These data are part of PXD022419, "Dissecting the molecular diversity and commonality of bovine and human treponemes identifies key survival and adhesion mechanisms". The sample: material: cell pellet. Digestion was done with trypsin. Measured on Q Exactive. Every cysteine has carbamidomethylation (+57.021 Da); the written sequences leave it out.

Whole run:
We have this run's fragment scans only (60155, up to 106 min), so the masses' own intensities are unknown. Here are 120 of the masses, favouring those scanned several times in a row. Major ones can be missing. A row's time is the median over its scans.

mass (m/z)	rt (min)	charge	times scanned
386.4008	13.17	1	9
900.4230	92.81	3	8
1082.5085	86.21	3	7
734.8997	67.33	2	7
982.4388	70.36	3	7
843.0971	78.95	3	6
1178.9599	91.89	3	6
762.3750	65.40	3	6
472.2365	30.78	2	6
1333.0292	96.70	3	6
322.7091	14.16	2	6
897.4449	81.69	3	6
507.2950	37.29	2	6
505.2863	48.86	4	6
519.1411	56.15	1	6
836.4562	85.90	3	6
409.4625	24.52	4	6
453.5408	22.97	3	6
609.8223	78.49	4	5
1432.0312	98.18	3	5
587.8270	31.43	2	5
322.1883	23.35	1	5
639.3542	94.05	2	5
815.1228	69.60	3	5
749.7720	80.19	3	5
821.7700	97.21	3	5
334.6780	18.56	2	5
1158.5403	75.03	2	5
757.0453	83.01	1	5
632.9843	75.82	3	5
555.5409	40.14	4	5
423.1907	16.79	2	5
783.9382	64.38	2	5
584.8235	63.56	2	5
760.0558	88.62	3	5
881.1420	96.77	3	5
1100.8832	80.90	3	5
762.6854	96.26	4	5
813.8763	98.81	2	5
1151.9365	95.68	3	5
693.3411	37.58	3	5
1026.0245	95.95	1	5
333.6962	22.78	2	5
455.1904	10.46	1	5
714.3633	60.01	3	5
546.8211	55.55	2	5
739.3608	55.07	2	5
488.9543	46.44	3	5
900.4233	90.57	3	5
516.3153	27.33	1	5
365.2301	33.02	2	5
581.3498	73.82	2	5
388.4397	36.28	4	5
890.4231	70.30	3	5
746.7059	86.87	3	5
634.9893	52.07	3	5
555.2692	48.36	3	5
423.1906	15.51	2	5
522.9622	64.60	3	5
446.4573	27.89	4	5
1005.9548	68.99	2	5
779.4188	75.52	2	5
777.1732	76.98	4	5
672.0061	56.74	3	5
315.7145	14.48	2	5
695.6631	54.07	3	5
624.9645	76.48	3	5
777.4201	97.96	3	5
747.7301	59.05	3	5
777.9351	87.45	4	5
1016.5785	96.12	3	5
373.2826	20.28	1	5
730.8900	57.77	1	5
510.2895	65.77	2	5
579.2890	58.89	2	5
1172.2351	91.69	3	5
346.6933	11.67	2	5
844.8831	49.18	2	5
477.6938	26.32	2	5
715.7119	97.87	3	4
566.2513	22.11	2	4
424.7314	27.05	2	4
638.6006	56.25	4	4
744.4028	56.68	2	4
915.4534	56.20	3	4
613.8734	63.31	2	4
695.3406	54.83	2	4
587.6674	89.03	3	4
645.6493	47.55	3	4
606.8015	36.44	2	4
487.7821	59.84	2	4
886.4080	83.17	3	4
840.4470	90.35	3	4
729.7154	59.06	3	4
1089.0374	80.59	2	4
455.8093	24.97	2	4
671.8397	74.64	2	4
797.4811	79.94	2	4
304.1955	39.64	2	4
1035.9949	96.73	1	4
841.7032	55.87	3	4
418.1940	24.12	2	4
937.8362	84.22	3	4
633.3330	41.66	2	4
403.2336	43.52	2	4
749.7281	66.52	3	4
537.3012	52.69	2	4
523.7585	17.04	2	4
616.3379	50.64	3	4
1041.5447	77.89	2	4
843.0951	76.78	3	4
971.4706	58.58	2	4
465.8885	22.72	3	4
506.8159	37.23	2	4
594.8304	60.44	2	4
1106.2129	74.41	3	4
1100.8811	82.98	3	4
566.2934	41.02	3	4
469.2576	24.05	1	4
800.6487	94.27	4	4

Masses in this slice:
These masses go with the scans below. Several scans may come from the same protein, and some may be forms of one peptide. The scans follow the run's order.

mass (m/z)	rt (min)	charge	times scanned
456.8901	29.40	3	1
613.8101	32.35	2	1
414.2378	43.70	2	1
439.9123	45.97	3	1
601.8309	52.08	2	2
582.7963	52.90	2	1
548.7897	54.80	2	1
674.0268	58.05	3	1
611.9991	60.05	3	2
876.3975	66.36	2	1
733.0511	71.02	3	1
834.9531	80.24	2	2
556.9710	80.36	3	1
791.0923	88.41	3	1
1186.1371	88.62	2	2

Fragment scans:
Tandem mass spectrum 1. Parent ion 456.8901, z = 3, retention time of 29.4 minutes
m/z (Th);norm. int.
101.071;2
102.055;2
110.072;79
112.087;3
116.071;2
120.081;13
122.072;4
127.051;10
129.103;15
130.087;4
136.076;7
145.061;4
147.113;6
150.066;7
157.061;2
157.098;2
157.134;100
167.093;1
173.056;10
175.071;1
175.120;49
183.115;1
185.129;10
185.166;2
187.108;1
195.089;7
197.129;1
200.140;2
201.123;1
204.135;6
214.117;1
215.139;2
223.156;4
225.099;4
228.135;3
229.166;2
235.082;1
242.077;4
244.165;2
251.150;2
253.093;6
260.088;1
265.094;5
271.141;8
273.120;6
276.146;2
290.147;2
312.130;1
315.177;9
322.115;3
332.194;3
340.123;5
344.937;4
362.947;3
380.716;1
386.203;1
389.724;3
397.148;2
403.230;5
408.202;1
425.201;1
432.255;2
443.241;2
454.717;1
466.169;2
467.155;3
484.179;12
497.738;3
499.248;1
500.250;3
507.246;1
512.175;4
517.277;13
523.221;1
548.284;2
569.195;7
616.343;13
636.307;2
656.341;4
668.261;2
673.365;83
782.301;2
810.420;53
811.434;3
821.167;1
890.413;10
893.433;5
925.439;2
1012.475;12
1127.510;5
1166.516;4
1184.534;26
First choice: AIGDSDHGVNLDR (secure, 99%)
From: Dihydroxyacetone kinase subunit L (dhaL, A0A0B7H270, Treponema phagedenis)
Annotated peaks: 175.120 -> y1, 290.147 -> y2, 403.230 -> y3, 517.277 -> y4, 616.343 -> y5, 673.365 -> y6, 810.420 -> y7, 1012.475 -> y9, 1127.510 -> y10, 1184.534 -> y11, 185.129 -> b2, 273.120 -> y2-NH3, 386.203 -> y3-NH3, 500.250 -> y4-NH3, 656.341 -> y6-NH3, 454.717 -> y8-NH3²⁺, 497.738 -> y9-H2O²⁺, 1166.516 -> y11-H2O, 157.134 -> a2, 129.103 -> int(GV-CO), 145.061 -> int(GD-CO), 157.098 -> int(GV), 167.093 -> int(HG-CO), 173.056 -> int(GD), 195.089 -> int(HG), 200.140 -> int(NL-CO), 214.117 -> int(VN), 225.099 -> int(DH-CO), 228.135 -> int(NL), 242.077 -> int(GDS-H2O), 253.093 -> int(DH), 260.088 -> int(GDS), 271.141 -> int(GVN), 322.115 -> int(SDH-H2O), 340.123 -> int(SDH), 397.148 -> int(SDHG), 408.202 -> int(HGVN), 110.072 -> Imm-H, 112.087 -> Imm-R-NH3

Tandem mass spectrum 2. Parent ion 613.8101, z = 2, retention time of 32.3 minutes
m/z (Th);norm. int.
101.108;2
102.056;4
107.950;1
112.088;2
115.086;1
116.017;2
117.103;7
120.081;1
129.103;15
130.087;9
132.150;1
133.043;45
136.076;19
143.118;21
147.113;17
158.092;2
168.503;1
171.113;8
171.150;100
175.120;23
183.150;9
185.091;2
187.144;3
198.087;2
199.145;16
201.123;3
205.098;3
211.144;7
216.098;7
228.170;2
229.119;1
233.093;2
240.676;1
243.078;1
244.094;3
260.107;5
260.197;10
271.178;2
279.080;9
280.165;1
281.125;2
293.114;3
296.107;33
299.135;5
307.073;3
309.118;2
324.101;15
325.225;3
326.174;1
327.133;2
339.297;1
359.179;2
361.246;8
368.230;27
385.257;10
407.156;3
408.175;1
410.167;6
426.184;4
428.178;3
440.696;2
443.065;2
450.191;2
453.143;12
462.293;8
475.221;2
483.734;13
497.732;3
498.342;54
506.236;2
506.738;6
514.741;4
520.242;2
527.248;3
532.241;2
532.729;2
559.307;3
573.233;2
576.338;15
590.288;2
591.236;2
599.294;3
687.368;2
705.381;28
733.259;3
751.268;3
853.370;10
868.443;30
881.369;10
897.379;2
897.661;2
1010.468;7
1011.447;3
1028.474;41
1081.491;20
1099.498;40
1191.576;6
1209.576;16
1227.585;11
First choice: VVCYENTTLK (secure, 99%)
From: UDP-N-acetylmuramoyl-tripeptide--D-alanyl-D-alanine ligase (murF, A0A0B7GQD6, Treponema phagedenis)
Annotated peaks: 147.113 -> y1, 260.197 -> y2, 361.246 -> y3, 462.293 -> y4, 576.338 -> y5, 705.381 -> y6, 868.443 -> y7, 1028.474 -> y8, 514.741 -> y8²⁺, 199.145 -> b2, 359.179 -> b3, 129.103 -> y1-H2O, 130.087 -> y1-NH3, 559.307 -> y5-NH3, 687.368 -> y6-H2O, 1010.468 -> y8-H2O, 1011.447 -> y8-NH3, 171.150 -> a2, 407.156 -> int(YEN), 453.143 -> int(CYE), 101.108 -> Imm-K, 102.056 -> Imm-E, 133.043 -> Imm-C(cam), 136.076 -> Imm-Y

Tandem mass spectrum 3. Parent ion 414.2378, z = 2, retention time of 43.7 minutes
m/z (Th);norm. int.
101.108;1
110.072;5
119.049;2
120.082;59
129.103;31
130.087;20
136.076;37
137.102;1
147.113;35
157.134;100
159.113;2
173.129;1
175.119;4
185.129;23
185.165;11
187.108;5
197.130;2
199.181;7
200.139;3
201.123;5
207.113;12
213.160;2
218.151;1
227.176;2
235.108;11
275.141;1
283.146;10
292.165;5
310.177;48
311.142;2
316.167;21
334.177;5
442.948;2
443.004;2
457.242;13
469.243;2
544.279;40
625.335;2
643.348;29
First choice: ALVSFYK (secure, 99%)
From: Peptidyl-tRNA hydrolase (pth, A0A0B7GQX5, Treponema phagedenis)
Annotated peaks: 147.113 -> y1, 310.177 -> y2, 457.242 -> y3, 544.279 -> y4, 643.348 -> y5, 185.129 -> b2, 129.103 -> y1-H2O, 130.087 -> y1-NH3, 292.165 -> y2-H2O, 625.335 -> y5-H2O, 157.134 -> a2, 159.113 -> int(VS-CO), 185.165 -> int(LV-CO), 187.108 -> int(VS), 207.113 -> int(SF-CO), 213.160 -> int(LV), 235.108 -> int(SF), 283.146 -> int(FY-CO), 311.142 -> int(FY), 316.167 -> int(VSF-H2O), 334.177 -> int(VSF), 101.108 -> Imm-K, 120.082 -> Imm-F, 136.076 -> Imm-Y

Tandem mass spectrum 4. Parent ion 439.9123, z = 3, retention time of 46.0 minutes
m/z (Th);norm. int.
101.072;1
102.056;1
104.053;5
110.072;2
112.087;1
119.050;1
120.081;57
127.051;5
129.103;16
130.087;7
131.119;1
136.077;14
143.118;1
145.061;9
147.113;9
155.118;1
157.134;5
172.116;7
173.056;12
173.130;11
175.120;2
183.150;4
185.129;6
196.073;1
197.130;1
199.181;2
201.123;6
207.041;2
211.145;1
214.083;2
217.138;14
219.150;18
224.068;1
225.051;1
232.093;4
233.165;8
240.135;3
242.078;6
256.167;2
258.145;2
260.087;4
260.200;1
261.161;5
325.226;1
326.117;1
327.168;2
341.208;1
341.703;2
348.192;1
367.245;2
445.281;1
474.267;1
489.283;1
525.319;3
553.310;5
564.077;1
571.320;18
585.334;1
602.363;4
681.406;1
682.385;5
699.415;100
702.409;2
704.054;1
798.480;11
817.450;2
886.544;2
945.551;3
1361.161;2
First choice: DGSLFVPLRGEK (secure, 99%)
From: UDP-N-acetylmuramoyl-tripeptide--D-alanyl-D-alanine ligase (murF, A0A0B7GQD6, Treponema phagedenis)
Annotated peaks: 147.113 -> y1, 489.283 -> y4, 602.363 -> y5, 699.415 -> y6, 798.480 -> y7, 945.551 -> y8, 173.056 -> b2, 260.087 -> b3, 129.103 -> y1-H2O, 130.087 -> y1-NH3, 258.145 -> y2-H2O, 585.334 -> y5-NH3, 681.406 -> y6-H2O, 682.385 -> y6-NH3, 341.208 -> y6-H2O²⁺, 242.078 -> b3-H2O, 145.061 -> a2, 232.093 -> a3, 173.130 -> int(SL-CO), 183.150 -> int(PL-CO), 197.130 -> int(VP), 201.123 -> int(SL), 211.145 -> int(PL), 233.165 -> int(LF-CO), 261.161 -> int(LF), 348.192 -> int(SLF), 367.245 -> int(PLR), 553.310 -> int(PLRGE), 102.056 -> Imm-E, 112.087 -> Imm-R-NH3, 120.081 -> Imm-F

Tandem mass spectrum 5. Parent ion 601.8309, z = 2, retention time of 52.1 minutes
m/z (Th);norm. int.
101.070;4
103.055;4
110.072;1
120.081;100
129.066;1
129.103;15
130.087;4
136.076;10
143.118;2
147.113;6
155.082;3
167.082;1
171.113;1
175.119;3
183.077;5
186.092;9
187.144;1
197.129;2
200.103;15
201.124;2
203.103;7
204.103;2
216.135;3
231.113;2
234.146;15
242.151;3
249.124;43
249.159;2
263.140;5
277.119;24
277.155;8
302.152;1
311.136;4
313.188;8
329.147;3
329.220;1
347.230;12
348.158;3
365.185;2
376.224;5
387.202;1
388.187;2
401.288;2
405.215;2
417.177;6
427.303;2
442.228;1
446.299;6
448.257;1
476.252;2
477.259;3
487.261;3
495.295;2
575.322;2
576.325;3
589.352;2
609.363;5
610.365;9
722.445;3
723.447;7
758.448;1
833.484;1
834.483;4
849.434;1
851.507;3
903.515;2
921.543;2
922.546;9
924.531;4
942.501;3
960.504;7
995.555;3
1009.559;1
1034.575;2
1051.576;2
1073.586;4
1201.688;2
First choice: GLESVQPIFGR (uncertain, 40%) or something unlisted (uncertain, 60%)
From: UDP-N-acetylmuramoyl-tripeptide--D-alanyl-D-alanine ligase (murF, A0A0B7GQD6, Treponema phagedenis), if the peptide is right
Annotated peaks: 175.119 -> y1, 589.352 -> y5, 903.515 -> y8, 171.113 -> b2, 143.118 -> a2, 101.070 -> Imm-Q, 120.081 -> Imm-F

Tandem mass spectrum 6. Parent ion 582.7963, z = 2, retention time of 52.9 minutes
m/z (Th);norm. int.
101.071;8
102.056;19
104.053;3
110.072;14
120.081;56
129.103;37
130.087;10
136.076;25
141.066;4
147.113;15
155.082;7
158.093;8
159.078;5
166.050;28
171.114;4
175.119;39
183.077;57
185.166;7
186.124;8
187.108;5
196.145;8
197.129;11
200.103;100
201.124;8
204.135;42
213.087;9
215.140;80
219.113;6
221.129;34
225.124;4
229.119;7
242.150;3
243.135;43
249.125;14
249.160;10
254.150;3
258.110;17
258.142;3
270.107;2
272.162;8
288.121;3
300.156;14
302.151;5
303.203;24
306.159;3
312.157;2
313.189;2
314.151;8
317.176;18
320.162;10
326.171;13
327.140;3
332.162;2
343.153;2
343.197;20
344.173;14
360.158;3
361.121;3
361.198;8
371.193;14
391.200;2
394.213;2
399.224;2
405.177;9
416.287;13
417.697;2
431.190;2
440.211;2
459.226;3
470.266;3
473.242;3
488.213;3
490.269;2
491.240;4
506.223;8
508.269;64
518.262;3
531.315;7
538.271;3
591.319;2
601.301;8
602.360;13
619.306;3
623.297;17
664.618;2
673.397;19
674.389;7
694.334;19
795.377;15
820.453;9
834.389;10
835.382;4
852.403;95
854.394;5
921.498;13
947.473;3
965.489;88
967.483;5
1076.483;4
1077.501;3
First choice: AQLGTADFWR (secure, 99%)
From: Peptidyl-tRNA hydrolase (pth, A0A0B7GQX5, Treponema phagedenis)
Annotated peaks: 175.119 -> y1, 361.198 -> y2, 508.269 -> y3, 623.297 -> y4, 694.334 -> y5, 795.377 -> y6, 852.403 -> y7, 965.489 -> y8, 200.103 -> b2, 313.189 -> b3, 158.093 -> y1-NH3, 344.173 -> y2-NH3, 491.240 -> y3-NH3, 834.389 -> y7-H2O, 835.382 -> y7-NH3, 417.697 -> y7-H2O²⁺, 947.473 -> y8-H2O, 538.271 -> y9-H2O²⁺, 183.077 -> b2-NH3, 141.066 -> int(GT-H2O), 159.078 -> int(GT), 171.114 -> int(LG), 242.150 -> int(QL), 254.150 -> int(LGT-H2O), 270.107 -> int(TAD-H2O), 272.162 -> int(LGT), 288.121 -> int(TAD), 343.197 -> int(LGTA), 101.071 -> Imm-Q, 120.081 -> Imm-F

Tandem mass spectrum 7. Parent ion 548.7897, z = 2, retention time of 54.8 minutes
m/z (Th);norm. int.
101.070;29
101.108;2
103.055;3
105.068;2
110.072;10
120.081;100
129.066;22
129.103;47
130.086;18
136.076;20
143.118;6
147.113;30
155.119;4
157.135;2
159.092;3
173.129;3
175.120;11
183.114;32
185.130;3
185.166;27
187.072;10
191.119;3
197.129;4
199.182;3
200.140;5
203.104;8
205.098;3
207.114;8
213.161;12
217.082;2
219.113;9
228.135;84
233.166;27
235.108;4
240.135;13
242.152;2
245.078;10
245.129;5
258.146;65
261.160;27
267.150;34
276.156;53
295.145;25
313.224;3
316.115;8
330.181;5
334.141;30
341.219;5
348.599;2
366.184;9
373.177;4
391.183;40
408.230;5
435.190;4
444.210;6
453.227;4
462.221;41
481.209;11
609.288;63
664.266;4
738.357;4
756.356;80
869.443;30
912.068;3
First choice: GAVLFFADEK (secure, 99%)
From: UDP-N-acetylmuramoyl-tripeptide--D-alanyl-D-alanine ligase (murF, A0A0B7GQD6, Treponema phagedenis)
Annotated peaks: 147.113 -> y1, 276.156 -> y2, 391.183 -> y3, 462.221 -> y4, 609.288 -> y5, 756.356 -> y6, 869.443 -> y7, 129.066 -> b2, 228.135 -> b3, 341.219 -> b4, 129.103 -> y1-H2O, 130.086 -> y1-NH3, 258.146 -> y2-H2O, 373.177 -> y3-H2O, 444.210 -> y4-H2O, 101.070 -> a2, 200.140 -> a3, 313.224 -> a4, 185.166 -> int(VL-CO), 187.072 -> int(AD), 191.119 -> int(FA-CO), 213.161 -> int(VL), 217.082 -> int(DE-CO), 219.113 -> int(FA), 233.166 -> int(LF-CO), 245.078 -> int(DE), 261.160 -> int(LF), 267.150 -> int(FF-CO), 295.145 -> int(FF), 316.115 -> int(ADE), 334.141 -> int(FAD), 366.184 -> int(FFA), 408.230 -> int(LFF), 481.209 -> int(FFAD), 101.108 -> Imm-K, 120.081 -> Imm-F

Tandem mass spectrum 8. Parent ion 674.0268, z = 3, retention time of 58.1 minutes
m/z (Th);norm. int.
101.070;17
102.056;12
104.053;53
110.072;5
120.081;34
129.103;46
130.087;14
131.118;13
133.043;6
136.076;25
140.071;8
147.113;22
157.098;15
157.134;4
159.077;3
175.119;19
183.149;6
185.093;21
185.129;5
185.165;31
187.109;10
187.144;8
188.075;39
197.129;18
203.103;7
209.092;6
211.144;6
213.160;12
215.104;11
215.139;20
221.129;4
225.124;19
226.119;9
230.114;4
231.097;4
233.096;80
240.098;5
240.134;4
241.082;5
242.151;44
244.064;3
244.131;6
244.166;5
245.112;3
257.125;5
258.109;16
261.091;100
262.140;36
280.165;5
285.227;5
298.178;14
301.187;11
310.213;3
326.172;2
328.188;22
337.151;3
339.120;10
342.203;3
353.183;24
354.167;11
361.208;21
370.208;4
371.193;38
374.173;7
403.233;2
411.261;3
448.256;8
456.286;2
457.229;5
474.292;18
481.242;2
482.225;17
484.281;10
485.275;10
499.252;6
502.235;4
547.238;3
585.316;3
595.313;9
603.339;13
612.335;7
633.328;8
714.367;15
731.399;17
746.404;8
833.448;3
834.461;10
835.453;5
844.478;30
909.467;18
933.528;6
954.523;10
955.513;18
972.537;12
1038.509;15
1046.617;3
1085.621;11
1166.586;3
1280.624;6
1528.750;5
First choice: VIDVIAENKEYLTELDR (probable, 90%)
From: Dihydroxyacetone kinase subunit L (dhaL, A0A0B7H270, Treponema phagedenis)
Annotated peaks: 175.119 -> y1, 403.233 -> y3, 633.328 -> y5, 746.404 -> y6, 909.467 -> y7, 1038.509 -> y8, 1166.586 -> y9, 213.160 -> b2, 328.188 -> b3, 185.165 -> a2, 102.056 -> Imm-E, 136.076 -> Imm-Y
Another precursor seems to contribute: MEIQLQELVDK (2+, m/z 673.36): 147.113 -> y1, 261.091 -> b2, 262.140 -> y2, 361.208 -> y3, 374.173 -> b3, 474.292 -> y4, 502.235 -> b4, 603.339 -> y5, 731.399 -> y6, 844.478 -> y7, 972.537 -> y8, 1085.621 -> y9

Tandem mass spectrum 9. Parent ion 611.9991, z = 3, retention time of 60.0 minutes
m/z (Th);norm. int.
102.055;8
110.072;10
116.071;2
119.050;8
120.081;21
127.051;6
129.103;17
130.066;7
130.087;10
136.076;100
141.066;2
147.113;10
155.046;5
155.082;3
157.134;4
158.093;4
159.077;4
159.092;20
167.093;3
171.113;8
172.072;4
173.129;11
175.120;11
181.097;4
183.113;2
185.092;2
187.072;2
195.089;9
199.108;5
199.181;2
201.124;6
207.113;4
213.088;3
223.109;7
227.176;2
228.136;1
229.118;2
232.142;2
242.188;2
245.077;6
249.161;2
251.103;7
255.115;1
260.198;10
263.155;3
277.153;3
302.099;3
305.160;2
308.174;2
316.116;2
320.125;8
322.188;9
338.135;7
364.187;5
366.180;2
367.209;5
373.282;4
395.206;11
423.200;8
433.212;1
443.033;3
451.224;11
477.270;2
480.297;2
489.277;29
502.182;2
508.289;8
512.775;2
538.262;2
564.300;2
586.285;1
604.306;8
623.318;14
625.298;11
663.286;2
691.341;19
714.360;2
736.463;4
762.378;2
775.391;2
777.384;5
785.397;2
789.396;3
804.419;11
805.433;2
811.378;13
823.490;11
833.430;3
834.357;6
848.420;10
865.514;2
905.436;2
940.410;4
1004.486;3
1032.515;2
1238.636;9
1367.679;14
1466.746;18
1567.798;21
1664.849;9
First choice: SIGHIDPGAYSSYLIIK (secure, 99%)
From: Dihydroxyacetone kinase subunit L (dhaL, A0A0B7H270, Treponema phagedenis)
Annotated peaks: 147.113 -> y1, 260.198 -> y2, 373.282 -> y3, 736.463 -> y6, 823.490 -> y7, 201.124 -> b2, 395.206 -> b4, 508.289 -> b5, 623.318 -> b6, 777.384 -> b8, 129.103 -> y1-H2O, 130.087 -> y1-NH3, 242.188 -> y2-H2O, 183.113 -> b2-H2O, 173.129 -> a2, 367.209 -> a4, 480.297 -> a5, 308.174 -> int(IGH), 320.125 -> int(YSS-H2O), 338.135 -> int(YSS), 364.187 -> int(SYL), 366.180 -> int(HID), 423.200 -> int(GHID), 451.224 -> int(SSYL), 477.270 -> int(SYLI), 110.072 -> Imm-H, 136.076 -> Imm-Y
Another precursor seems to contribute: ADDEAYNIEWSSEFR (3+, m/z 611.27): 175.120 -> y1, 187.072 -> b2, 302.099 -> b3, 322.188 -> y2, 502.182 -> b5, 538.262 -> y4, 625.298 -> y5, 811.378 -> y6

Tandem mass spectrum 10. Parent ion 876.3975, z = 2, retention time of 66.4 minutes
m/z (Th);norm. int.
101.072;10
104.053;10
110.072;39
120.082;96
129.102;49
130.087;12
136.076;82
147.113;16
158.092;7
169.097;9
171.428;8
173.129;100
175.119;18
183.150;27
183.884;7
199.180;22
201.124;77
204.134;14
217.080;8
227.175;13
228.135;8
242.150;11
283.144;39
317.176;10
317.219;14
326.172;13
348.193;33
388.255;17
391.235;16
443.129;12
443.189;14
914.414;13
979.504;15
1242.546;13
First choice: TVFYFDESEMDALGK (probable, 90%)
From: UDP-N-acetylmuramoyl-tripeptide--D-alanyl-D-alanine ligase (murF, A0A0B7GQD6, Treponema phagedenis)
Annotated peaks: 147.113 -> y1, 204.134 -> y2, 317.219 -> y3, 388.255 -> y4, 201.124 -> b2, 348.193 -> b3, 129.102 -> y1-H2O, 130.087 -> y1-NH3, 173.129 -> a2, 217.080 -> int(ES), 242.150 -> int(ALG), 104.053 -> Imm-M, 120.082 -> Imm-F, 136.076 -> Imm-Y

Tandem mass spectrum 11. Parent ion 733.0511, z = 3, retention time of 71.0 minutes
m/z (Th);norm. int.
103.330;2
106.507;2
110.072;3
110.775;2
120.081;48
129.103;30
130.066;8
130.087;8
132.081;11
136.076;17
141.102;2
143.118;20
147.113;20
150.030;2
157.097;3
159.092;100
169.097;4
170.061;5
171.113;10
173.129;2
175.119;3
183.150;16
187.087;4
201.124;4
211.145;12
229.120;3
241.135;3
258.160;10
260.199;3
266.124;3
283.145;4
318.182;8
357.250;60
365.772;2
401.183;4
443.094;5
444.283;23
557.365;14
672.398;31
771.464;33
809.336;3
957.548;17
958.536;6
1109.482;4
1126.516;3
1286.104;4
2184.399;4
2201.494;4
First choice: unassigned
Several fragments fit a peptide of similar m/z: GLFYKEEDGSIWVDLSPIK (3+, m/z 732.72): 147.113 -> y1, 171.113 -> b2, 260.199 -> y2, 318.182 -> b3, 357.250 -> y3, 444.283 -> y4, 557.365 -> y5, 771.464 -> y7

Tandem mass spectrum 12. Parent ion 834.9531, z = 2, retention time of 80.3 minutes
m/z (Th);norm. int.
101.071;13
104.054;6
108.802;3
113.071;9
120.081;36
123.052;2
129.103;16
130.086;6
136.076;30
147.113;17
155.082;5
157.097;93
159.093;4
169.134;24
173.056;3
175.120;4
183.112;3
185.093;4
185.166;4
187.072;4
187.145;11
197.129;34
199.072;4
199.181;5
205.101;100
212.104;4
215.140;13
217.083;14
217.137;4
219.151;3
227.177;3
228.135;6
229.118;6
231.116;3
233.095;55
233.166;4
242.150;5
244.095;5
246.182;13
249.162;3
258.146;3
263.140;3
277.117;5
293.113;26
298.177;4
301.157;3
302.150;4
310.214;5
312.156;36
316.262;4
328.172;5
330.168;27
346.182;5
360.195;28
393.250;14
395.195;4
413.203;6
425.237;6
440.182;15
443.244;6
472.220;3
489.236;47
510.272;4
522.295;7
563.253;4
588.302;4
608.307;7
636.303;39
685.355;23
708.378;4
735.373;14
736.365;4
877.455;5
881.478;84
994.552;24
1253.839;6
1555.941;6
First choice: TMLDTLIPVYEFVK (secure, 99%)
From: Dihydroxyacetone kinase subunit L (dhaL, A0A0B7H270, Treponema phagedenis)
Annotated peaks: 147.113 -> y1, 246.182 -> y2, 393.250 -> y3, 522.295 -> y4, 685.355 -> y5, 881.478 -> y7, 994.552 -> y8, 233.095 -> b2, 346.182 -> b3, 129.103 -> y1-H2O, 130.086 -> y1-NH3, 328.172 -> b3-H2O, 205.101 -> a2, 310.214 -> int(IPV), 312.156 -> int(LDT-H2O), 330.168 -> int(LDT), 360.195 -> int(PVY), 440.182 -> int(YEF), 489.236 -> int(PVYE), 636.303 -> int(PVYEF), 735.373 -> int(PVYEFV), 104.054 -> Imm-M, 120.081 -> Imm-F, 136.076 -> Imm-Y

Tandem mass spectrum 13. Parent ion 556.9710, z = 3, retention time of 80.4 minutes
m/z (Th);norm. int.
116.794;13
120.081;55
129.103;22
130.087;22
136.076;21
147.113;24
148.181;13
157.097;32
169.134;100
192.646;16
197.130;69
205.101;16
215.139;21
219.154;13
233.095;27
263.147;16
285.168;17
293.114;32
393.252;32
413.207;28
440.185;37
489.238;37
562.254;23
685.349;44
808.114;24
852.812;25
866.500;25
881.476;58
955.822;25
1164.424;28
The same neutral mass as scan 12, at another charge and at about the same time. The peaks in common include that scan's b2, y1, y3, y5 and y7.
First choice: TMLDTLIPVYEFVK (probable, 90%)
From: Dihydroxyacetone kinase subunit L (dhaL, A0A0B7H270, Treponema phagedenis)
Annotated peaks: 147.113 -> y1, 393.252 -> y3, 197.130 -> y3²⁺, 685.349 -> y5, 881.476 -> y7, 233.095 -> b2, 562.254 -> b5, 129.103 -> y1-H2O, 130.087 -> y1-NH3, 205.101 -> a2, 215.139 -> int(TL), 293.114 -> int(YE), 120.081 -> Imm-F, 136.076 -> Imm-Y

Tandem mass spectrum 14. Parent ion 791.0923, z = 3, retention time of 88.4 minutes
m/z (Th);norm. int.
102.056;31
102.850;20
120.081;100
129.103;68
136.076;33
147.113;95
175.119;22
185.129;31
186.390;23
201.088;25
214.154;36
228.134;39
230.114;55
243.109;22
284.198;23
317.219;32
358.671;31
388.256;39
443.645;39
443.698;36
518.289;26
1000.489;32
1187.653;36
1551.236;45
First choice: TQTEINDVVIAEALNQMIAGIK (probable, 90%)
From: Dihydroxyacetone kinase subunit L (dhaL, A0A0B7H270, Treponema phagedenis)
Annotated peaks: 147.113 -> y1, 317.219 -> y3, 388.256 -> y4, 1187.653 -> y11, 230.114 -> b2, 1000.489 -> b9, 129.103 -> y1-H2O, 284.198 -> int(VIA), 102.056 -> Imm-E

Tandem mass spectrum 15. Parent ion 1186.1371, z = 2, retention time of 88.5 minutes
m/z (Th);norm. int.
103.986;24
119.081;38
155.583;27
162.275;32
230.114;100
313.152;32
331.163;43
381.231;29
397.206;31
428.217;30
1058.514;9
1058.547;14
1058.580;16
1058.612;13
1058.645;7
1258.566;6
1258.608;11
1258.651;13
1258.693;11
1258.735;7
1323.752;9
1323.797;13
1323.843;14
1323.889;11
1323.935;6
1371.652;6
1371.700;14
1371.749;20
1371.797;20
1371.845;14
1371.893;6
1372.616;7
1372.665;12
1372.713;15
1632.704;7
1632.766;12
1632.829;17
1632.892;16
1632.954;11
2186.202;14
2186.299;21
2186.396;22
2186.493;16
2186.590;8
First choice: TQTEINDVVIAEALNQMIAGIK (uncertain, 60%) or something unlisted (uncertain, 40%)
From: Dihydroxyacetone kinase subunit L (dhaL, A0A0B7H270, Treponema phagedenis), if the peptide is right
Annotated peaks: 1058.612 -> y10, 1258.693 -> y12, 1371.749 -> y13, 230.114 -> b2, 331.163 -> b3, 313.152 -> b3-H2O, 428.217 -> int(NDVV)

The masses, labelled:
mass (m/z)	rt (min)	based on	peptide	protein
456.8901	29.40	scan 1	AIGDSDHGVNLDR	dhaL
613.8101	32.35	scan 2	VVCYENTTLK	murF
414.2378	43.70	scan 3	ALVSFYK	pth
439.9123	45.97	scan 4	DGSLFVPLRGEK	murF
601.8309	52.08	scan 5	GLESVQPIFGR (only a guess)	murF, if the peptide is right
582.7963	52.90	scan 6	AQLGTADFWR	pth
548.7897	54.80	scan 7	GAVLFFADEK	murF
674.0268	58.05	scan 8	VIDVIAENKEYLTELDR	dhaL
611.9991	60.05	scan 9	SIGHIDPGAYSSYLIIK	dhaL
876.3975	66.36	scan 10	TVFYFDESEMDALGK	murF
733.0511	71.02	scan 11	not assigned	-
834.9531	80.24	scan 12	TMLDTLIPVYEFVK	dhaL
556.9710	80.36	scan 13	TMLDTLIPVYEFVK	dhaL
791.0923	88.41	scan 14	TQTEINDVVIAEALNQMIAGIK	dhaL
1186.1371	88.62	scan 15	TQTEINDVVIAEALNQMIAGIK (uncertain)	dhaL, if the peptide is right

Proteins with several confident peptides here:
- Scans 1, 8, 9, 12, 13 and 14: 5 peptides of Dihydroxyacetone kinase subunit L (dhaL, A0A0B7H270, Treponema phagedenis). These scans cover residues 10-39, 92-113, 124-137 and 181-197 of its 204 residues. Scan 15 may belong here too.
- Scans 2, 4, 7 and 10: 4 peptides of UDP-N-acetylmuramoyl-tripeptide--D-alanyl-D-alanine ligase (murF, A0A0B7GQD6, Treponema phagedenis). These scans cover residues 40-51, 65-74, 254-263 and 419-433 of its 466 residues. Scan 5 may belong here too.
- Scans 3 and 6: 2 peptides of Peptidyl-tRNA hydrolase (pth, A0A0B7GQX5, Treponema phagedenis). These scans cover residues 77-83 and 122-131 of its 203 residues.